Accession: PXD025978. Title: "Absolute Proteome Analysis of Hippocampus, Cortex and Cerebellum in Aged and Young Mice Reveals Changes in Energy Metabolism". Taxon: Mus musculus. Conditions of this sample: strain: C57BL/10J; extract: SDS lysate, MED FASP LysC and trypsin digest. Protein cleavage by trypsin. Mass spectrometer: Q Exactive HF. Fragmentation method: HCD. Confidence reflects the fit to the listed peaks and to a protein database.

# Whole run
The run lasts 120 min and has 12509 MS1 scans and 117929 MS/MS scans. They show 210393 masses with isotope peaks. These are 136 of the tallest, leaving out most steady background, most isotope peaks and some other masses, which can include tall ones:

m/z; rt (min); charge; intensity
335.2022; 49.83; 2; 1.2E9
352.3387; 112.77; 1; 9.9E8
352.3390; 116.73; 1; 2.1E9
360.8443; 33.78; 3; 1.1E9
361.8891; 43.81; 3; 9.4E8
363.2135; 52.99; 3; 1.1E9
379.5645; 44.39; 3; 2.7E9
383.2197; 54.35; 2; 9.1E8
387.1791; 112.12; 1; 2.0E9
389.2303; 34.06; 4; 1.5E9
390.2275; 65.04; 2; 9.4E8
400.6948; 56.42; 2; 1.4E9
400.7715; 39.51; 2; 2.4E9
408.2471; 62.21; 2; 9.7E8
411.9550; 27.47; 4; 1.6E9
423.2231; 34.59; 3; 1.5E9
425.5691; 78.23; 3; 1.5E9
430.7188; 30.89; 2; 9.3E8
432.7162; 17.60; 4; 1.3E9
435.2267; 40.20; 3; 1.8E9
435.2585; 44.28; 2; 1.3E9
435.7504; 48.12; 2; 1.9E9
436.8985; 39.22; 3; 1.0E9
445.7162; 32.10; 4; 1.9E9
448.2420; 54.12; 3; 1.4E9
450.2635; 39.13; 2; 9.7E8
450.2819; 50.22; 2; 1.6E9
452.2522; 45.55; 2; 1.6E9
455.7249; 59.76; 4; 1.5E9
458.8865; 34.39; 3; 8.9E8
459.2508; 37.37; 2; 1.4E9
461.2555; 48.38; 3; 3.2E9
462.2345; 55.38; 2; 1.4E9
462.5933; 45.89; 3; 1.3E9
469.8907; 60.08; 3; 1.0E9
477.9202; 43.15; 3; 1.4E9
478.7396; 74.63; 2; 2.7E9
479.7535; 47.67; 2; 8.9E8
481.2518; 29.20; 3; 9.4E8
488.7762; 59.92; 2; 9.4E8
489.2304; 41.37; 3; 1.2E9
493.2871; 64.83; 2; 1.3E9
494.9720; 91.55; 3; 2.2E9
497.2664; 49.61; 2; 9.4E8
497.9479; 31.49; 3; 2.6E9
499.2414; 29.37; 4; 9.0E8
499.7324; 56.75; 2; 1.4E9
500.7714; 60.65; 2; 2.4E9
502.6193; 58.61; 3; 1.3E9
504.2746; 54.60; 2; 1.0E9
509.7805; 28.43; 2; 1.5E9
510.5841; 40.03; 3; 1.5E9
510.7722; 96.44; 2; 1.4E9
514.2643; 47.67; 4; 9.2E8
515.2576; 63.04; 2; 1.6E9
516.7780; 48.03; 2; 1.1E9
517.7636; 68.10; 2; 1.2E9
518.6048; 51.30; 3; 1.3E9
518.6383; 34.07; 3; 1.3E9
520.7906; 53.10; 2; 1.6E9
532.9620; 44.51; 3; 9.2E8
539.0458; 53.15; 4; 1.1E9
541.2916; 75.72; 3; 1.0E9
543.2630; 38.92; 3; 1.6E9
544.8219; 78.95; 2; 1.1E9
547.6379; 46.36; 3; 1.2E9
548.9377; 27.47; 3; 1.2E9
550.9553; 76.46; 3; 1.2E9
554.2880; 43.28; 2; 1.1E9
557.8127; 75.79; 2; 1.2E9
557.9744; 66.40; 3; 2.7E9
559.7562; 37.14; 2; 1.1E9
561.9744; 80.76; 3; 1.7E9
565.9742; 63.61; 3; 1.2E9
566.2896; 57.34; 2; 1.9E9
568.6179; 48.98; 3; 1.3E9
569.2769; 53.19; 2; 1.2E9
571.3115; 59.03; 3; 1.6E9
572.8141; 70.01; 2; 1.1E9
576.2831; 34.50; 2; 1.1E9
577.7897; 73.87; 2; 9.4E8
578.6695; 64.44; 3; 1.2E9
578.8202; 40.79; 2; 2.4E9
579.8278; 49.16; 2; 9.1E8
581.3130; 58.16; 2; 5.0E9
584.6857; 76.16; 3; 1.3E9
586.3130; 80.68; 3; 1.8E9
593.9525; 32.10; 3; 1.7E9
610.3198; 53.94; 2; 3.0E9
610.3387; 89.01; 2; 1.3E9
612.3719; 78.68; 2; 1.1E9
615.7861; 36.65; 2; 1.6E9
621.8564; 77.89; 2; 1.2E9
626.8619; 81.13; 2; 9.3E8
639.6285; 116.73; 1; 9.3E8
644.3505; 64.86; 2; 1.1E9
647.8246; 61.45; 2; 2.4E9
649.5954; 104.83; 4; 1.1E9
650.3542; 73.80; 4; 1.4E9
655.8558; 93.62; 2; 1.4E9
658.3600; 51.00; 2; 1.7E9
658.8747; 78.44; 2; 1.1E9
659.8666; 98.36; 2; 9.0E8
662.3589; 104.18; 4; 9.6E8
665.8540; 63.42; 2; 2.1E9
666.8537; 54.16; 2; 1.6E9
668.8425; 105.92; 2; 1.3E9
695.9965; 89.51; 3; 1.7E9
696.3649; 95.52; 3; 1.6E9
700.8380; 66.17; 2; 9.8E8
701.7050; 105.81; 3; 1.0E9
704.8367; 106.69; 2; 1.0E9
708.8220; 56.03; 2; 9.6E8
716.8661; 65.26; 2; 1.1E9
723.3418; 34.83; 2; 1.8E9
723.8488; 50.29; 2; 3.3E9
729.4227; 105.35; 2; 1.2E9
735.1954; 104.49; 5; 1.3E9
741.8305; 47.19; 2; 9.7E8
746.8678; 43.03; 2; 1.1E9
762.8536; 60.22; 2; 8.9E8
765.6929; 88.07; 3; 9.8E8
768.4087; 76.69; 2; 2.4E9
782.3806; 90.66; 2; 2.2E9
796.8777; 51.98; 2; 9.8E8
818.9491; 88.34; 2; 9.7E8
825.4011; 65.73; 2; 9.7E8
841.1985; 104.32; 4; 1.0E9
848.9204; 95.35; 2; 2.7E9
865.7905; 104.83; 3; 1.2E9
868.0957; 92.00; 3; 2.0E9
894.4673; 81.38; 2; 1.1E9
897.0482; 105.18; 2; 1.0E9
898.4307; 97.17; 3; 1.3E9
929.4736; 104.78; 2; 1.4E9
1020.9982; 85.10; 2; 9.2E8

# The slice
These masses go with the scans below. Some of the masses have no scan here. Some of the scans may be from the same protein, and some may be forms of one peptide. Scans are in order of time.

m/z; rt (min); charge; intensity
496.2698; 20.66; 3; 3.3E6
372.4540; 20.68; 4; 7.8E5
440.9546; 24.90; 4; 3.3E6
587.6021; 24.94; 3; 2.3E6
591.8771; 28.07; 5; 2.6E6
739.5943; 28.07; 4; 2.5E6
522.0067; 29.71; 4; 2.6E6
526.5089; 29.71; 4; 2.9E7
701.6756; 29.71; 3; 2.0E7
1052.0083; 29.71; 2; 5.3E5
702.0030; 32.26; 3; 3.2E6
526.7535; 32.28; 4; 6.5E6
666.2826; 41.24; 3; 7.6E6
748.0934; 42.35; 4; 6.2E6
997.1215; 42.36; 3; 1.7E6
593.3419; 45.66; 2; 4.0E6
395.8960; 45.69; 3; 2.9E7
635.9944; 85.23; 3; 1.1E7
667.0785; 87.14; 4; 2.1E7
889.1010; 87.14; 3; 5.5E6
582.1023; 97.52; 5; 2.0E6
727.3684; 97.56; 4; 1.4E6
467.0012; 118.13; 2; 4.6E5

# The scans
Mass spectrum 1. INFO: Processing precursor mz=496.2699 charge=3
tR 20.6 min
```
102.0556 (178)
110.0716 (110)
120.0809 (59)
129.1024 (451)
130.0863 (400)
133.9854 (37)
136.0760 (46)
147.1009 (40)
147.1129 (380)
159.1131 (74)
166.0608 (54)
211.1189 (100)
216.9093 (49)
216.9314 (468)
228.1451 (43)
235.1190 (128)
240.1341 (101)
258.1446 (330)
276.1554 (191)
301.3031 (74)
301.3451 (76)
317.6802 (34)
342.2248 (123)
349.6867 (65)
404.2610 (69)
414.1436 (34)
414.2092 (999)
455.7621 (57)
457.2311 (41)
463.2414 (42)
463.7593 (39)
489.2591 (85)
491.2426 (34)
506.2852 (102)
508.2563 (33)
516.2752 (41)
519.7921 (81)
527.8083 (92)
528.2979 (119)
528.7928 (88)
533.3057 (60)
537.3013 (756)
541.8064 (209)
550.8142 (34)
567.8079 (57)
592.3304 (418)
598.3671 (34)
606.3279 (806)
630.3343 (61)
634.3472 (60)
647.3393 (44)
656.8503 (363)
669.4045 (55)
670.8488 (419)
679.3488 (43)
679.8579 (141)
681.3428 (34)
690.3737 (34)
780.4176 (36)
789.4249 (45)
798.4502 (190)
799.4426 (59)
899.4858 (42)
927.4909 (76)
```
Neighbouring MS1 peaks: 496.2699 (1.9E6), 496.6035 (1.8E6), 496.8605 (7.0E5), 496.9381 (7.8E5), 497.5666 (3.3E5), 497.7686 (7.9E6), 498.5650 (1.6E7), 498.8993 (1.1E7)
Peptide call: ARADQRVLTAEEK
Assignment confidence: firm
Protein: Secretogranin-1 (Chgb, P16014)
Peak assignments:
ion	m/z
immonium E	102.06
y1-H2O	129.10
y1-NH3	130.09
y1	147.11
b2-NH3	211.12
b2	228.15
y2-H2O	258.14
y2	276.16
b6^2	349.69
b4	414.21
b8^2	455.76
b9^2	506.29
y9-H2O^2	528.30
y9-NH3^2	528.79
y9^2	537.30
b10^2	541.81
b11^2	606.33
y11^2	630.33
b12^2	670.85
b6-NH3	681.34
y6	690.37
b7-NH3	780.42

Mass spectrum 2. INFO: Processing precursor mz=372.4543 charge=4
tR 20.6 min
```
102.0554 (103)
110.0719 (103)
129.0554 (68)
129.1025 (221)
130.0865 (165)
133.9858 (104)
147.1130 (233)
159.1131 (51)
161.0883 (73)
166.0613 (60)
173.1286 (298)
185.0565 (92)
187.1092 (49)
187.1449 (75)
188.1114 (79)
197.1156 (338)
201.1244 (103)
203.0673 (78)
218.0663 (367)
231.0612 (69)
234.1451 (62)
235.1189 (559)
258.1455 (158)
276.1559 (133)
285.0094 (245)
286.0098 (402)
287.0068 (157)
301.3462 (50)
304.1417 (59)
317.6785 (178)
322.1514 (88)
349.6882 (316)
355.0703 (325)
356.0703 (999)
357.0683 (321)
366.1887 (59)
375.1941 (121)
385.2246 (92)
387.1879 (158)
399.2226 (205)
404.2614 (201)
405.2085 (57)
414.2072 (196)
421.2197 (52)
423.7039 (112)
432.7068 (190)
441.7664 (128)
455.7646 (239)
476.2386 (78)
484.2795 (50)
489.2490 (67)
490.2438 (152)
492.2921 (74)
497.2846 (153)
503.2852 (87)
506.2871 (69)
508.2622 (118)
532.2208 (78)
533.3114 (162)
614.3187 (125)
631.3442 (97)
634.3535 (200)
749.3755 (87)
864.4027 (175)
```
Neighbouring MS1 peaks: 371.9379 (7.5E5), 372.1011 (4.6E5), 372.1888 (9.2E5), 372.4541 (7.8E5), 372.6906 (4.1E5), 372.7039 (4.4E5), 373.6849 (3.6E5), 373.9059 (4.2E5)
Same neutral mass as scan 1, in a different charge state and at about the same time. The peaks in common include that scan's b4, b6^2, b8^2, b9^2, y1 and y2.
Peptide call: ARADQRVLTAEEK
Assignment confidence: firm
Protein: Secretogranin-1 (Chgb, P16014)
Peak assignments:
ion	m/z
immonium E	102.06
y1-H2O	129.10
y1-NH3	130.09
y1	147.11
y2-H2O	258.15
y2	276.16
b6^2	349.69
y3-H2O	387.19
b7^2	399.22
b4	414.21
b8^2	455.76
y4	476.24
b9-H2O^2	497.28
b9^2	506.29

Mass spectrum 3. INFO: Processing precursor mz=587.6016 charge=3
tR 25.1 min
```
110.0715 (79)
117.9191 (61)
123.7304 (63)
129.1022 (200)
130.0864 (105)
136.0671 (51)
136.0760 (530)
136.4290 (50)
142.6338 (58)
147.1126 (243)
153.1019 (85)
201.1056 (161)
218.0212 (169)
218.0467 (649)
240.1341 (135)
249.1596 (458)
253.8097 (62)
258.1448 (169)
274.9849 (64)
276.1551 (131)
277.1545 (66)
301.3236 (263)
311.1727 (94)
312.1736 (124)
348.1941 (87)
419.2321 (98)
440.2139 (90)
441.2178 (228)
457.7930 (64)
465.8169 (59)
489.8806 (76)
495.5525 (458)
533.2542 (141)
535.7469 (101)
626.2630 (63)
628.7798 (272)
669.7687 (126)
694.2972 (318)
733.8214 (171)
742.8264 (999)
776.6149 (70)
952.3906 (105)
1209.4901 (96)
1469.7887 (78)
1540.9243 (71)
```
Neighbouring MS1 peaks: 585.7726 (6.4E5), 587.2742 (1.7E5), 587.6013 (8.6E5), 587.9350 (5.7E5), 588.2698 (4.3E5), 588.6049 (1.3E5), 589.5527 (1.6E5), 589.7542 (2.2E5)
Peptide call: IYPMGEHREDAGEEK
Assignment confidence: firm
Protein: Secretogranin-1 (Chgb, P16014)
Peak assignments:
ion	m/z
immonium H	110.07
y1-H2O	129.10
y1-NH3	130.09
immonium Y	136.08
y1	147.11
a2	249.16
y2-H2O	258.14
y2	276.16
b2	277.15
y13^3	495.55
y5	533.25
y9^2	535.75
y11^2	628.78
y12^2	694.30
y13-H2O^2	733.82
y13^2	742.83

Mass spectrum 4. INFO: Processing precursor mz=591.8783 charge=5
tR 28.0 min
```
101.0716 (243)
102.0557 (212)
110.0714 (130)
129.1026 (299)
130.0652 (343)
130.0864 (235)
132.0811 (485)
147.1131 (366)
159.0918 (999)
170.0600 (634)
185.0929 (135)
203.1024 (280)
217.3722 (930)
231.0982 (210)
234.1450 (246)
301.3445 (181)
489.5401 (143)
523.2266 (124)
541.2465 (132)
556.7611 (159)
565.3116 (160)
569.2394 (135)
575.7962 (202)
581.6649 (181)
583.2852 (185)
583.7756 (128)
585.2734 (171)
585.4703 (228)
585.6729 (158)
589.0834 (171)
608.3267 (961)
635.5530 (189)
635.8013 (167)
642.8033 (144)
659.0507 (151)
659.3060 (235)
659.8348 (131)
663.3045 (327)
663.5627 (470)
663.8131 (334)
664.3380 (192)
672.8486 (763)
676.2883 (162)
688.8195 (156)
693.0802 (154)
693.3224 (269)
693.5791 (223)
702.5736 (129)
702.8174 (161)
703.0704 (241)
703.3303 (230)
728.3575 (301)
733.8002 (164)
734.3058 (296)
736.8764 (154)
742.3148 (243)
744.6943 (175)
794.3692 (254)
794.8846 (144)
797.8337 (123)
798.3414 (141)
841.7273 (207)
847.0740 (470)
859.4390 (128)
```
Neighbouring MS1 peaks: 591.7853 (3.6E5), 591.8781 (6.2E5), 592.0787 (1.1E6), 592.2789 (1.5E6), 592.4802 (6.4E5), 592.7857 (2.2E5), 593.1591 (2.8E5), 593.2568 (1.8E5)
Peptide call: WTEGGGHSREGVDDQESLRPSNQQASK
Assignment confidence: good
Protein: Secretogranin-1 (Chgb, P16014)
Peak assignments:
ion	m/z
immonium Q	101.07
immonium E	102.06
immonium H	110.07
y1-H2O	129.10
y1-NH3	130.09
y1	147.11
immonium W	159.09
y2	234.15
b11-NH3^2	569.24
y11^2	608.33
y12-NH3^2	664.34
y12^2	672.85
b13-NH3^2	676.29
y13-NH3^2	728.36
b14-NH3^2	733.80
y13^2	736.88
b14^2	742.31
b15-NH3^2	797.83
b15-NH3^2+i	798.34
y24^3	847.07

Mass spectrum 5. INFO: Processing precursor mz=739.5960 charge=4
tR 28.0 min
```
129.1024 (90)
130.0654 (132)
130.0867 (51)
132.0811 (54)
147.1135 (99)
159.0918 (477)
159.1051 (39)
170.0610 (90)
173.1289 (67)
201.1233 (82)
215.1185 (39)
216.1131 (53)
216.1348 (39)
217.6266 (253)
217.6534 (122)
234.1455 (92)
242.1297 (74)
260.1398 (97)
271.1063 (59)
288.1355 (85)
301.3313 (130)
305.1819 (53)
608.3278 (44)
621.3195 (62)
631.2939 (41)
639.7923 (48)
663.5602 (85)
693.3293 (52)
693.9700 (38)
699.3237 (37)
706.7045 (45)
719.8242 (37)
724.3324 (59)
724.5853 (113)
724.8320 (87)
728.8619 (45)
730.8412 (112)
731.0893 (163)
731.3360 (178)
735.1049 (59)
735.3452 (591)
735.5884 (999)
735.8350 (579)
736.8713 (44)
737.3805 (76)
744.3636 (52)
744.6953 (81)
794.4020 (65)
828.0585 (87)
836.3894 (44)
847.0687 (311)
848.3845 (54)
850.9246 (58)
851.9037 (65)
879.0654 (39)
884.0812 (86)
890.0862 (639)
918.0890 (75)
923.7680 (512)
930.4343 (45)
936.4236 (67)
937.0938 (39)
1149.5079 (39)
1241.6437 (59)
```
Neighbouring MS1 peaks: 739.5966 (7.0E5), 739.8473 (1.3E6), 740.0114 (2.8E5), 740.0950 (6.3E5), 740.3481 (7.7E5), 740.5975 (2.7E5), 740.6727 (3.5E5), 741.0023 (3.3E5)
The same neutral mass as scan 4, in a different charge state and at about the same time. The peaks in common include scan 4's y1, y2, y11^2, y13^2 and y24^3.
Peptide call: WTEGGGHSREGVDDQESLRPSNQQASK
Assignment confidence: good
Protein: Secretogranin-1 (Chgb, P16014)
Peak assignments:
ion	m/z
y1-H2O	129.10
y1-NH3	130.09
y1	147.11
immonium W	159.09
int. SL-CO	173.13
int. SL	201.12
y2-H2O	216.13
y2	234.15
a2	260.14
b2	288.14
y3	305.18
y11^2	608.33
precursor-NH3^4	735.35
y13^2	736.87
y20^3	744.36
y20^3+i	744.70
y23^3	828.06
y24^3	847.07
y15^2	851.90
y25^3	890.09
y26^3	923.77
b26^3	937.09

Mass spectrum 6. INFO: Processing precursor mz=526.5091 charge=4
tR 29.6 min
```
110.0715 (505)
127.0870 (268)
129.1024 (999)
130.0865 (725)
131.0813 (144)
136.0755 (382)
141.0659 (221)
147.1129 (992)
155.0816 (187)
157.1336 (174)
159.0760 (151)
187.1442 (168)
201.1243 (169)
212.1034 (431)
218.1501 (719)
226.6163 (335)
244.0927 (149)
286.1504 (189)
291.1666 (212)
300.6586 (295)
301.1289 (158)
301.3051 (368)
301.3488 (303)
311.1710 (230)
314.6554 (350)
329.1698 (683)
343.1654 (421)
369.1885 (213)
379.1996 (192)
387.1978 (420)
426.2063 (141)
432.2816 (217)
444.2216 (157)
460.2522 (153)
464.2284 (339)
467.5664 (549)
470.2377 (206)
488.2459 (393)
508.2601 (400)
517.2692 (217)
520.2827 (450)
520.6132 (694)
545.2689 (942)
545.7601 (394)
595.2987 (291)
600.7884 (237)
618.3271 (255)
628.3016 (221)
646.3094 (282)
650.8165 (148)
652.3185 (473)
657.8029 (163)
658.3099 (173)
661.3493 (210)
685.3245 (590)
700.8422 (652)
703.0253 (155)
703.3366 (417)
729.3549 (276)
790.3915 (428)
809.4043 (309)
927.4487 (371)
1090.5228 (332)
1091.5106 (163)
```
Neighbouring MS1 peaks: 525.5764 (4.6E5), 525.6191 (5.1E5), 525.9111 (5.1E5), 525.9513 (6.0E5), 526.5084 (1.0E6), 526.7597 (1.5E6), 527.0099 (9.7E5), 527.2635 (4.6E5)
Peptide call: RETTGTGPNVYHENDTIAK
Assignment confidence: firm
Protein: Vacuolar protein sorting-associated protein 26B (Vps26b, Q8C0E2)
Peak assignments:
ion	m/z
immonium H	110.07
int. GP-CO	127.09
y1-H2O	129.10
y1-NH3	130.09
int. TG-CO	131.08
immonium Y	136.08
int. TG-H2O	141.07
y1	147.11
int. GP	155.08
int. TG	159.08
y2-NH3	201.12
int. PN	212.10
y2	218.15
int. EN	244.09
b2	286.15
int. YH	301.13
int. PNV	311.17
b6-H2O^2	314.66
b7-H2O^2	343.17
b3-H2O	369.19
b3	387.20
y4	432.28
a4	460.25
y8^2	464.23
y12^3	467.57
b4-H2O	470.24
b4	488.25
a5	517.27
b5	545.27
y9^2	545.76
y10^2	595.30
b6-H2O	628.30
b6	646.31
y11^2	652.32
y6	661.35
b7-H2O	685.32
y12^2	700.84
b7	703.34
y13^2	729.35
y7	790.39
y8	927.45
y9	1090.52

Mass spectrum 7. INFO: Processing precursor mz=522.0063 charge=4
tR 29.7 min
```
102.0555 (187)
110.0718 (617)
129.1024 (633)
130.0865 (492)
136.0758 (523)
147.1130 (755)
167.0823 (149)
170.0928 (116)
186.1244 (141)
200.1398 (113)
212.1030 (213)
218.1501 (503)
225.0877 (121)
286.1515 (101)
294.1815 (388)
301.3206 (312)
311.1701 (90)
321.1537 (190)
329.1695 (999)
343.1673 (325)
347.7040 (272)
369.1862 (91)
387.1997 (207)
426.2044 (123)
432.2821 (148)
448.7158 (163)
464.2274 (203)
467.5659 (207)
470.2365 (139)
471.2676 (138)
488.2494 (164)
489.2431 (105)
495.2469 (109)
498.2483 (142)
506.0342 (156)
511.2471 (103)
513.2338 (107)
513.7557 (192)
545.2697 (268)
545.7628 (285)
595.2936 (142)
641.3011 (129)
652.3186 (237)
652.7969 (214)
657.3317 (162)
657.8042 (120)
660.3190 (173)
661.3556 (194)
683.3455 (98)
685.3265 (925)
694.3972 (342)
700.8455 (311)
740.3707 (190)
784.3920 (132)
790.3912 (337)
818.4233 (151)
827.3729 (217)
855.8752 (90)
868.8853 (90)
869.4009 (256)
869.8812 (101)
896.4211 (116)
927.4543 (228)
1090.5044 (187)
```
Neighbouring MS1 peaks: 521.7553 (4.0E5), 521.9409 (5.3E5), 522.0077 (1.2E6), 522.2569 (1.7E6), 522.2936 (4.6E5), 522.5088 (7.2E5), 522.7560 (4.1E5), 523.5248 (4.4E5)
Compared with scan 6, this peptide measures about 18.01 Da lighter. Recurring here: scan 6's y7, y8, y8^2, y9^2, y10^2, y11^2, y12^2 and y12^3. Moved by the same mass: scan 6's b7 to 685.33.
Peptide call: RETTGT(-18.01)GPNVYHENDTIAK
Assignment confidence: good
Protein: Vacuolar protein sorting-associated protein 26B (Vps26b, Q8C0E2)
Peak assignments:
ion	m/z
immonium E	102.06
immonium H	110.07
y1-H2O	129.10
y1-NH3	130.09
immonium Y	136.08
y1	147.11
y2-H2O	200.14
int. PN	212.10
y2	218.15
b2	286.15
int. PNV	311.17
b7^2	343.17
b3-H2O	369.19
b3	387.20
y4	432.28
b9^2	448.72
y8^2	464.23
y12^3	467.57
b4-H2O	470.24
b4	488.25
b10-H2O^2	489.24
b10^2	498.25
b5	545.27
y9^2	545.76
y10^2	595.29
y11^2	652.32
a7	657.33
y6	661.36
b7	685.33
y12^2	700.85
y7	790.39
b15^2	827.37
b16-H2O^2	868.89
b9	896.42
y8	927.45

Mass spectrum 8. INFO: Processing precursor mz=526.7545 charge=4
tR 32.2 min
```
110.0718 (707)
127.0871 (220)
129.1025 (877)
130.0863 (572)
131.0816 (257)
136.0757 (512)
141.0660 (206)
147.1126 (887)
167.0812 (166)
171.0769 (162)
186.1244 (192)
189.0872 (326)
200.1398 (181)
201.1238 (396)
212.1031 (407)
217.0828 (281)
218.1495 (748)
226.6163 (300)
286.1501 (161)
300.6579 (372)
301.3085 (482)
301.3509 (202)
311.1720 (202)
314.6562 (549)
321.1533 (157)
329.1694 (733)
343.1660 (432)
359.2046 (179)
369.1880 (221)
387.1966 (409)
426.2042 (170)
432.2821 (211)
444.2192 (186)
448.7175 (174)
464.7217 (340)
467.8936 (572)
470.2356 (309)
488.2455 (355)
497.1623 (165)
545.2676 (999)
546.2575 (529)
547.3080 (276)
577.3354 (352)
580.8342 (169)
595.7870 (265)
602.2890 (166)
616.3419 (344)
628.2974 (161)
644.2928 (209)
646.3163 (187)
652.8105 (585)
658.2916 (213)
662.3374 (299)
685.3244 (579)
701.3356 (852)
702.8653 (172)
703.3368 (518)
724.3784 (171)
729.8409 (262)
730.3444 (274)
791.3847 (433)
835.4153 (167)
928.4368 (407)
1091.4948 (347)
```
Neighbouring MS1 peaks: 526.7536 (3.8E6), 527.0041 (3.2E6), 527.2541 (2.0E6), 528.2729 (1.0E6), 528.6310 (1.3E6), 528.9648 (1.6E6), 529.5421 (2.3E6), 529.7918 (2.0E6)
Compared with scan 6, the neutral mass is about 0.98 Da heavier. Shared peaks include scan 6's b3, b4, b5, b6, b7, y1, y2 and y4. Shifted by that mass, divided by the ion's charge: scan 6's y6 to 662.34, y7 to 791.38, y8 to 928.44, y8^2 to 464.72, y9 to 1091.49.
Peptide call: RETTGTGPNVYHEN(+0.98)DTIAK
Assignment confidence: firm
Protein: Vacuolar protein sorting-associated protein 26B (Vps26b, Q8C0E2)
Peak assignments:
ion	m/z
immonium H	110.07
y1-H2O	129.10
y1-NH3	130.09
immonium Y	136.08
y1	147.11
int. DT-CO	189.09
y2-H2O	200.14
y2-NH3	201.12
int. PN	212.10
int. DT	217.08
y2	218.15
b2	286.15
int. PNV	311.17
b6-H2O^2	314.66
b7-H2O^2	343.17
a3	359.20
b3-H2O	369.19
b3	387.20
y4	432.28
b9-H2O^2	448.72
y8^2	464.72
y12^3	467.89
b4-H2O	470.24
b4	488.25
int. HEN(+0.98)D	497.16
b5	545.27
y9^2	546.26
y5	547.31
y10^2	595.79
b6-H2O	628.30
y11-NH3^2	644.29
b6	646.32
y11^2	652.81
y6	662.34
b7-H2O	685.32
y12^2	701.34
b7	703.34
y13^2	729.84
y13^2+i	730.34
y7	791.38
y8	928.44
y9	1091.49

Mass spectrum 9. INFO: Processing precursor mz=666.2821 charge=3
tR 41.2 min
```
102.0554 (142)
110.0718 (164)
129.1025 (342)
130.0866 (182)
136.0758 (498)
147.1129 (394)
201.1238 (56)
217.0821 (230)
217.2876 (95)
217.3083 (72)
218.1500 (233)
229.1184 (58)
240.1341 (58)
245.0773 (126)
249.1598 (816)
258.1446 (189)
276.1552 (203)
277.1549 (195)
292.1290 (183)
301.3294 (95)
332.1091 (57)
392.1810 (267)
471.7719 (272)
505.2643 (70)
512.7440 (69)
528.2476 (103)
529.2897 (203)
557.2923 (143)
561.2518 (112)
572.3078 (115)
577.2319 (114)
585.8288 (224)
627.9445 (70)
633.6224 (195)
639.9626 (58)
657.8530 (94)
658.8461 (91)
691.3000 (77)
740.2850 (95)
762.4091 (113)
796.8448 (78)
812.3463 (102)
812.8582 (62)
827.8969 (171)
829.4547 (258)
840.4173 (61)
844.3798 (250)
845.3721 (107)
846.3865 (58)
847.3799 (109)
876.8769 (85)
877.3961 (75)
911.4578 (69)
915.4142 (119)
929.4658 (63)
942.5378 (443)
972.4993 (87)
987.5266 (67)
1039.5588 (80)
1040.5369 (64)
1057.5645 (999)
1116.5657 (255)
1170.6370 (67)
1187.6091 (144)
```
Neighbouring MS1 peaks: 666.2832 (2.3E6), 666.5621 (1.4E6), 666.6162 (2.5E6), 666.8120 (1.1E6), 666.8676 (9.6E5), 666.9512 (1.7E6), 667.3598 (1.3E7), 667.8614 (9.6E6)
Peptide call: DESVARADAHS(+79.97)MELEEK
Assignment confidence: firm
Protein: Secretogranin-1 (Chgb, P16014)
Peak assignments:
ion	m/z
immonium E	102.06
immonium H	110.07
y1-H2O	129.10
y1-NH3	130.09
y1	147.11
a2	217.08
b2	245.08
y2-H2O	258.14
y2	276.16
b3	332.11
y9-H3PO4^2	528.25
b11-H3PO4^2	561.25
y9^2	577.23
y16^3	627.94
precursor-H3PO4^3	633.62
b13-H3PO4^2	691.30
b13^2	740.29
y15-H3PO4^2	827.90
b8	844.38
y7-H3PO4	847.38
y15^2	876.88
b9	915.41

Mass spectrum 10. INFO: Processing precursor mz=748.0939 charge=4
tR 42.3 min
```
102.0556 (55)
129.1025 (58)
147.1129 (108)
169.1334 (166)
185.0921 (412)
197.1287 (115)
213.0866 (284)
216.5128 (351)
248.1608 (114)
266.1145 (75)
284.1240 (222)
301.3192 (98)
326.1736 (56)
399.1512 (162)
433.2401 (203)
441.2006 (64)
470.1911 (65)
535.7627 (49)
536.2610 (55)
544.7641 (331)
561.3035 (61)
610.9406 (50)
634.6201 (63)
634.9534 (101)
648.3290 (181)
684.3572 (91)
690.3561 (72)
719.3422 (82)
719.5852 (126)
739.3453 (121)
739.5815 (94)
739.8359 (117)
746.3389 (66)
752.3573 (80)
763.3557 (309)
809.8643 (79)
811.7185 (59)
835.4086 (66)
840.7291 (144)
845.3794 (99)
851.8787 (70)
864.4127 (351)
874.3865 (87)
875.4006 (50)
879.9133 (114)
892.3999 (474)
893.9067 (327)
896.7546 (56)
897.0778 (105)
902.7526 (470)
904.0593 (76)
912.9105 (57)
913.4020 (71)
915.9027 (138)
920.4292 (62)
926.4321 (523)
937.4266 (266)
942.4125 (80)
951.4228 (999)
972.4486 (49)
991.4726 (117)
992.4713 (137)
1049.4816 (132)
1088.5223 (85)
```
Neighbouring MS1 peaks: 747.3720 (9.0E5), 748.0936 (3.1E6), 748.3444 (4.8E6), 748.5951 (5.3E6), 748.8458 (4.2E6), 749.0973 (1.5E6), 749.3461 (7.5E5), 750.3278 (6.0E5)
Peptide call: DPADASGTRWASSREDAGAPVEDSQGQTK
Assignment confidence: firm
Protein: Secretogranin-1 (Chgb, P16014)
Peak assignments:
ion	m/z
immonium E	102.06
y1-H2O	129.10
y1	147.11
int. PV-CO	169.13
a2	185.09
int. PV	197.13
b2	213.09
y2	248.16
b3-H2O	266.11
b3	284.12
int. PVE	326.17
b4	399.15
y4	433.24
int. PVED	441.20
b5	470.19
y10-H2O^2	535.76
y10-H2O^2+i	536.26
y10^2	544.76
y5	561.30
b18^3	610.94
b19^3	634.62
b19^3+i	634.95
y6	648.33
y28^4	719.34
y7-NH3	746.34
y7	763.36
y23^3	811.72
y24^3	840.73
b16^2	851.88
y25^3	864.41
y8-H2O	874.39
y8	892.40
y26^3	902.75
b18^2	915.90
y27^3	926.43
b19-H2O^2	942.41
b19^2	951.42
y9	991.47
y9+i	992.47
b21^2	1049.48
y10	1088.52

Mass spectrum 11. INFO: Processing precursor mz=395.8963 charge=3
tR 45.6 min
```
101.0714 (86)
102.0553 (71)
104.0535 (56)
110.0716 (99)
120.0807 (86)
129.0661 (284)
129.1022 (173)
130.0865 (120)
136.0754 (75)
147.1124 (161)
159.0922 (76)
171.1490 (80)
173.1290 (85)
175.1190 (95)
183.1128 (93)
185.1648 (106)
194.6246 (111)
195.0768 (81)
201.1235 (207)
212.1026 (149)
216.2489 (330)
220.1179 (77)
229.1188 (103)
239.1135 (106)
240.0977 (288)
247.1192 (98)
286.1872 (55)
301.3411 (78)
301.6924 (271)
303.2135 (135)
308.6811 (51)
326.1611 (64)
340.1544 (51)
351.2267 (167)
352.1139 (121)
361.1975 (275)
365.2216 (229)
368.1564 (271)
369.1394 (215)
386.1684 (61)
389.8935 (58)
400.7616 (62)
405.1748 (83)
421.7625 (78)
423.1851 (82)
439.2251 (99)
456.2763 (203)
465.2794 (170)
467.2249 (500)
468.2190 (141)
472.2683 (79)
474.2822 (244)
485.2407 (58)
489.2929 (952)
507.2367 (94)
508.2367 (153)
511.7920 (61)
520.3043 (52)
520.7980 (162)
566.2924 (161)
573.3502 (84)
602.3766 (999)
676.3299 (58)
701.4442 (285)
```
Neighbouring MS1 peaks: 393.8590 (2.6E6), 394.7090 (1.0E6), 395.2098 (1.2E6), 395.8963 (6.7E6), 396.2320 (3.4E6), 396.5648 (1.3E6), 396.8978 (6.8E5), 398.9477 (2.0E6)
Peptide call: QQEVVLWRK
Assignment confidence: firm
Protein: Vacuolar protein sorting-associated protein 26B (Vps26b, Q8C0E2)
Peak assignments:
ion	m/z
a1	101.07
immonium E	102.06
y1-H2O	129.10
y1-NH3	130.09
y1	147.11
immonium W	159.09
int. EV-CO	201.12
int. EV	229.12
b2-H2O	239.11
b2-NH3	240.10
y2-NH3	286.19
y4^2	301.69
y2	303.21
y5^2	351.23
b3-H2O	368.16
b3-NH3	369.14
b3	386.17
precursor-H2O^3	389.89
y6^2	400.76
y7-H2O^2	456.28
y7^2	465.28
b4-H2O	467.22
y3-NH3	472.27
b4	485.24
y3	489.29
y8-H2O^2	520.30
y8-NH3^2	520.80
b5-H2O	566.29
y4	602.38
y5	701.44

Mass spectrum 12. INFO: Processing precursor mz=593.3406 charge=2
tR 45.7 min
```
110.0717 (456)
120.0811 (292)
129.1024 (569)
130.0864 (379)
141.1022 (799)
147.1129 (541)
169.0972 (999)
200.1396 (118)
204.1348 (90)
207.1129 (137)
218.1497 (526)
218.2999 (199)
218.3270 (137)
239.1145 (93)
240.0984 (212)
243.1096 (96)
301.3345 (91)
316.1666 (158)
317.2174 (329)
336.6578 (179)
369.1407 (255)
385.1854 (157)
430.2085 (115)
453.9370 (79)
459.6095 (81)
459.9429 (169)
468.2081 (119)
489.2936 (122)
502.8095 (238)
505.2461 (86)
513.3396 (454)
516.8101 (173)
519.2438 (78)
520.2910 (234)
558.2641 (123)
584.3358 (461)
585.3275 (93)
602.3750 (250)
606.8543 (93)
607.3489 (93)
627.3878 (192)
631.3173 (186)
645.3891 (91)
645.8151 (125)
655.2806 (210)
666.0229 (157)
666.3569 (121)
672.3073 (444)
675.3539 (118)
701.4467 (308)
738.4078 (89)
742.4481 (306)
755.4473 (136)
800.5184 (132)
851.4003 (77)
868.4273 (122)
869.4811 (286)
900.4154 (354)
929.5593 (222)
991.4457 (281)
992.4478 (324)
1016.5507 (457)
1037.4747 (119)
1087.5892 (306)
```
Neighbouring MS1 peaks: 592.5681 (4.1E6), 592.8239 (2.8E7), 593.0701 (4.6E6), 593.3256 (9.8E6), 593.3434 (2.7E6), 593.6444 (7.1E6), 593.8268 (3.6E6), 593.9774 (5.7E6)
Same neutral mass as scan 11, in a different charge state and at about the same time. Shared peaks include scan 11's y1, y3, y4 and y5.
Peptide call: QQEVVLWRK
Assignment confidence: firm
Protein: Vacuolar protein sorting-associated protein 26B (Vps26b, Q8C0E2)
Peak assignments:
ion	m/z
y1-H2O	129.10
y1-NH3	130.09
y1	147.11
b2-H2O	239.11
b2-NH3	240.10
b3-NH3	369.14
b4-NH3	468.21
y3	489.29
b8^2	520.29
precursor-H2O^2	584.34
y4	602.38
y5	701.45
y6	800.52
y7	929.56
Looks chimeric with: RTFPEPGDHPGVLATGK, charge 3, m/z 593.64; its peaks: y2 204.13, b5 631.32, y7 645.39, y8 742.45, b9 1037.47

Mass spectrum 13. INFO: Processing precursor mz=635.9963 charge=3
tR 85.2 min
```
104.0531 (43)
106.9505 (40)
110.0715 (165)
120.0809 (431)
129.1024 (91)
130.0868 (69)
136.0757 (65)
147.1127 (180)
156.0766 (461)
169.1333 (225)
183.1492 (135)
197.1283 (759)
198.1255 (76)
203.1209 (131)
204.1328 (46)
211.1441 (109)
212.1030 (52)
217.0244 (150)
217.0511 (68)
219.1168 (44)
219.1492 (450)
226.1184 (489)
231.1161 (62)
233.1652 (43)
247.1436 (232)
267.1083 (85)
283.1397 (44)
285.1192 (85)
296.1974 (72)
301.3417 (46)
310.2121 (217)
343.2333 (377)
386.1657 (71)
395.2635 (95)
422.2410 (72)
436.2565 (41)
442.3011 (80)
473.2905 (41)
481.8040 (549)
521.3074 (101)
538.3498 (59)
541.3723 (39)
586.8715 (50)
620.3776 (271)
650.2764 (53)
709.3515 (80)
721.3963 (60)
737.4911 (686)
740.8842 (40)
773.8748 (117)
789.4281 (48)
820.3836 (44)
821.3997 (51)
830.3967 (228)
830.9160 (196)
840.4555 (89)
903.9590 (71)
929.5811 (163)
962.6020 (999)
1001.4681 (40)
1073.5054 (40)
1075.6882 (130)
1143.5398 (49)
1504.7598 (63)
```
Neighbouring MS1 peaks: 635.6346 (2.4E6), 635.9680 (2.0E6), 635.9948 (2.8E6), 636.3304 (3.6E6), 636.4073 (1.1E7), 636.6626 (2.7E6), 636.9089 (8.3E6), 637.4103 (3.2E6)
Peptide call: no reliable match
Part of the spectrum fits: VPIPQPVVVPVK, charge 2, m/z 636.41; its peaks: y1 147.11, b2 197.13, b3 310.21, y3 343.23, y4 442.30, y5 541.37, y7 737.49, b9 929.58, y9 962.60, y10 1075.69

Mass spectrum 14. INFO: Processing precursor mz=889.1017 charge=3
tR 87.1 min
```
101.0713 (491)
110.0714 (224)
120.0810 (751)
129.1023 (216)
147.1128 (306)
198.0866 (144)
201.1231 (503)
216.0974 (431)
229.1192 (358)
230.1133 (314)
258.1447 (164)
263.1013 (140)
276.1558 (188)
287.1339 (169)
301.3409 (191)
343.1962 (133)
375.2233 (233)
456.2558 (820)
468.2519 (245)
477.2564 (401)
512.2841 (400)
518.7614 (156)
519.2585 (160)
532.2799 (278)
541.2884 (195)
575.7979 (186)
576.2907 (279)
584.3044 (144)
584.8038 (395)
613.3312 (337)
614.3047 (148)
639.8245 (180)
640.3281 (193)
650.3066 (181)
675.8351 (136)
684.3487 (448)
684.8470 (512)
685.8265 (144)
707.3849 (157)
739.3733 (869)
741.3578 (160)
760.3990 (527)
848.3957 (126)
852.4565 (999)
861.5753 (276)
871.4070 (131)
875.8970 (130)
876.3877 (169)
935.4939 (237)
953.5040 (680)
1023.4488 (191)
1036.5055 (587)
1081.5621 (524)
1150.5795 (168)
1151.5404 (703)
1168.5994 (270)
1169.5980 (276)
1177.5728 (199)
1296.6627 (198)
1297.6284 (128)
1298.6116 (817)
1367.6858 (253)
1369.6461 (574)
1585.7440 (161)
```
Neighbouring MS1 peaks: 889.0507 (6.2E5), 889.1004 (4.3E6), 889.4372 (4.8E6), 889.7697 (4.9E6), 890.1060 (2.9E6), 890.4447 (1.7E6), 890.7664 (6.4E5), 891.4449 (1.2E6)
Peptide call: DLARPGEITQSQAFDFEFTHVEK
Assignment confidence: firm
Protein: Vacuolar protein sorting-associated protein 26B (Vps26b, Q8C0E2)
Peak assignments:
ion	m/z
immonium Q	101.07
immonium H	110.07
immonium F	120.08
y1-H2O	129.10
y1	147.11
int. QS-H2O	198.09
a2	201.12
int. QS	216.10
b2	229.12
int. TQ	230.11
y2-H2O	258.14
int. FD	263.10
y2	276.16
int. SQA	287.13
int. ITQ	343.20
y3	375.22
b4	456.26
b9-H2O^2	468.25
b9^2	477.26
y4	512.28
y8^2	518.76
y8^2+i	519.26
b10-H2O^2	532.28
b10^2	541.29
b11-H2O^2	575.80
b11-NH3^2	576.29
b11^2	584.80
y5	613.33
b12-H2O^2	639.82
b12-NH3^2	640.33
b13-NH3^2	675.84
b13^2	684.35
b13^2+i	684.85
b7	739.37
y6	760.40
y14-NH3^2	848.40
b8	852.46
b9-H2O	935.49
b9	953.50
y8	1036.51
b10	1081.56
b11-H2O	1150.58
y9	1151.54
b11	1168.60
b11+i	1169.60
b12	1296.66
y10	1298.61
b13	1367.69
y11	1369.65

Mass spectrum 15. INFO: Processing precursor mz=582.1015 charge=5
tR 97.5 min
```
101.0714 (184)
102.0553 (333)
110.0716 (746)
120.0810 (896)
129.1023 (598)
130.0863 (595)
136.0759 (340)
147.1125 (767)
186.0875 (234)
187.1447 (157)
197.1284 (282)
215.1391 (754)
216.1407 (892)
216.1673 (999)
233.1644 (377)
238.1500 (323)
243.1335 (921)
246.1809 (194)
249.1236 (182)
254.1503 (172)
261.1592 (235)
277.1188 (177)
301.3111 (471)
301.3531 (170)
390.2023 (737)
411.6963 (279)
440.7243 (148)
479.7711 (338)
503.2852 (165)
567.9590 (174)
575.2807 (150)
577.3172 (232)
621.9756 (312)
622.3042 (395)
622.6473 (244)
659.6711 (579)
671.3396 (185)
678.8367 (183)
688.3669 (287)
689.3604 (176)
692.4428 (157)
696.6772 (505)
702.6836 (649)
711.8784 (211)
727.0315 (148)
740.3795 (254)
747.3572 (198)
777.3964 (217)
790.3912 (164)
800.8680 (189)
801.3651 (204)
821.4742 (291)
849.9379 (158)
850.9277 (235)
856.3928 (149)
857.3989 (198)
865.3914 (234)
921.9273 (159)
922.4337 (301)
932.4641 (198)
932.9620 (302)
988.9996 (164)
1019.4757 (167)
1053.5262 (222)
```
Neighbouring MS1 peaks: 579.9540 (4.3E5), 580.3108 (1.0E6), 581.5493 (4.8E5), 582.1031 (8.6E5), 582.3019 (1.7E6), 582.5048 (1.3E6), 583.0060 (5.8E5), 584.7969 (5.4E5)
Peptide call: IEFIGQIELYYDRGNHHEFVSLVK
Assignment confidence: firm
Protein: Vacuolar protein sorting-associated protein 26B (Vps26b, Q8C0E2)
Peak assignments:
ion	m/z
immonium Q	101.07
immonium E	102.06
immonium H	110.07
immonium F	120.08
y1-H2O	129.10
y1-NH3	130.09
immonium Y	136.08
y1	147.11
int. GQ	186.09
a2	215.14
int. FI-CO	233.16
b2	243.13
y2	246.18
int. EF-CO	249.12
int. FI	261.16
int. EF	277.12
b3	390.20
y8^2	479.77
b4	503.29
y15^3	621.98
y15^3+i	622.30
y16^3	659.67
b6-NH3	671.34
b6	688.37
y17^3	702.68
y12^2	711.88
y18^3	740.38
y7	821.47
y14^2	850.93
y15^2	932.46
y15^2+i	932.96
y16^2	989.00
y17^2	1053.53

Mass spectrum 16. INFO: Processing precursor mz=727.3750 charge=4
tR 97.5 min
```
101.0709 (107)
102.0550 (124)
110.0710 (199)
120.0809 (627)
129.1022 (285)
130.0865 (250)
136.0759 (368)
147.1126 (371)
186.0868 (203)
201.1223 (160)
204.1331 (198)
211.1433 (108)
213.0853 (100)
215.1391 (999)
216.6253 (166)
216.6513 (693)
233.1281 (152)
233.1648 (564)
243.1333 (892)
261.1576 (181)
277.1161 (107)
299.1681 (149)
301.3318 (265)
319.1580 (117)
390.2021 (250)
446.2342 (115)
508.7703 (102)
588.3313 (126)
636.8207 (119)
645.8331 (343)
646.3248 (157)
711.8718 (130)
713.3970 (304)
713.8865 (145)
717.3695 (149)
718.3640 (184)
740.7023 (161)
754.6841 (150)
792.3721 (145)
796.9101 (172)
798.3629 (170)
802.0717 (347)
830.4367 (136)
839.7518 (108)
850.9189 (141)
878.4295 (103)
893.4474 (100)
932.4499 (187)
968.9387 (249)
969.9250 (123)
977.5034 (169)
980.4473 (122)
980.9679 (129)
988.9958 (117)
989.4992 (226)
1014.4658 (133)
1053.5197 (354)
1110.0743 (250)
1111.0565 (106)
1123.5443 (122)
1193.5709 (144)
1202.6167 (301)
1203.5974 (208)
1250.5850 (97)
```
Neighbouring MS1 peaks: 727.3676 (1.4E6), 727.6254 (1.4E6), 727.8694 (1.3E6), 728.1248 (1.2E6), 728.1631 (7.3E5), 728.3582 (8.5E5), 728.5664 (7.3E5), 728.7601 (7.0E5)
The same neutral mass as scan 15, at another charge and at about the same time. The peaks in common include scan 15's b2, b3, y1, y12^2, y14^2, y15^2, y16^2 and y17^2.
Peptide call: IEFIGQIELYYDRGNHHEFVSLVK
Assignment confidence: good
Protein: Vacuolar protein sorting-associated protein 26B (Vps26b, Q8C0E2)
Peak assignments:
ion	m/z
immonium Q	101.07
immonium E	102.06
immonium H	110.07
immonium F	120.08
y1-H2O	129.10
y1-NH3	130.09
immonium Y	136.08
y1	147.11
int. GQ	186.09
int. SL	201.12
a2	215.14
int. FI-CO	233.16
b2	243.13
int. FI	261.16
int. EF	277.12
int. IGQ	299.17
b3	390.20
y12^2	711.87
y20^3	802.07
y21^3	839.75
y14^2	850.92
y15^2	932.45
y16^2	989.00
y16^2+i	989.50
y17^2	1053.52
y18^2	1110.07
y20^2	1202.62

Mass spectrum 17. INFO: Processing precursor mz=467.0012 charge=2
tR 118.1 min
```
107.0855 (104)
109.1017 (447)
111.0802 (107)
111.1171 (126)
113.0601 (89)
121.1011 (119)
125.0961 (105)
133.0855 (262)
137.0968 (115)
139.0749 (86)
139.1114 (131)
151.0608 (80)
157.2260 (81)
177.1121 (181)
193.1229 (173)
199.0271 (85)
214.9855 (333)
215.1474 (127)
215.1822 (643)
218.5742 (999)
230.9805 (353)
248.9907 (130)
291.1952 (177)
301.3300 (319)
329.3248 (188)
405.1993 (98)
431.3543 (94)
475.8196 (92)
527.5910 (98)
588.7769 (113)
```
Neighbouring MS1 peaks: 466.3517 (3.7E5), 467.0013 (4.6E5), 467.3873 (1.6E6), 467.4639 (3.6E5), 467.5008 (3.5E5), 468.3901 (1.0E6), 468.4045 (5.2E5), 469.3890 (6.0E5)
Peptide call: no peptide assigned

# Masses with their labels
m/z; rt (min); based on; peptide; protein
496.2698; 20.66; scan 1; ARADQRVLTAEEK; Chgb
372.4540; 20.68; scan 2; ARADQRVLTAEEK; Chgb
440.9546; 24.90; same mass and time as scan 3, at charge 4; IYPMGEHREDAGEEK; Chgb
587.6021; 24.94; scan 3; IYPMGEHREDAGEEK; Chgb
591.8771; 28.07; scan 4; WTEGGGHSREGVDDQESLRPSNQQASK; Chgb
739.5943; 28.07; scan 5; WTEGGGHSREGVDDQESLRPSNQQASK; Chgb
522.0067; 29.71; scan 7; RETTGT(-18.01)GPNVYHENDTIAK; Vps26b
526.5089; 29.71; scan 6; RETTGTGPNVYHENDTIAK; Vps26b
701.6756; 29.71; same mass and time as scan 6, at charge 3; RETTGTGPNVYHENDTIAK; Vps26b
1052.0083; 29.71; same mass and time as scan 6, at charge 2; RETTGTGPNVYHENDTIAK; Vps26b
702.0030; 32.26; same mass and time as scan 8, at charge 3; RETTGTGPNVYHEN(+0.98)DTIAK; Vps26b
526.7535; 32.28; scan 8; RETTGTGPNVYHEN(+0.98)DTIAK; Vps26b
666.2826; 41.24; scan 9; DESVARADAHS(+79.97)MELEEK; Chgb
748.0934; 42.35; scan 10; DPADASGTRWASSREDAGAPVEDSQGQTK; Chgb
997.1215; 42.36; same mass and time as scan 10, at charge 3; DPADASGTRWASSREDAGAPVEDSQGQTK; Chgb
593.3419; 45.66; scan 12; QQEVVLWRK; Vps26b
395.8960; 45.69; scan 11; QQEVVLWRK; Vps26b
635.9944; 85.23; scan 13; unknown; -
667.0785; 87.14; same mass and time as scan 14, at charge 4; DLARPGEITQSQAFDFEFTHVEK; Vps26b
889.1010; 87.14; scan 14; DLARPGEITQSQAFDFEFTHVEK; Vps26b
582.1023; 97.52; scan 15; IEFIGQIELYYDRGNHHEFVSLVK; Vps26b
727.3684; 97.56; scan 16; IEFIGQIELYYDRGNHHEFVSLVK; Vps26b
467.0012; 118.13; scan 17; unknown; -

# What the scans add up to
- Scans 1, 2, 3, 4, 5, 9 and 10: 5 peptides of Secretogranin-1 (Chgb, P16014). These scans cover residues 88-116, 122-148, 170-184, 210-226 and 641-653 of its 677 residues.
- Scans 6, 7, 8, 11, 12, 14, 15 and 16: 4 peptides of Vacuolar protein sorting-associated protein 26B (Vps26b, Q8C0E2). These scans cover residues 68-114, 212-230 and 287-295 of its 336 residues.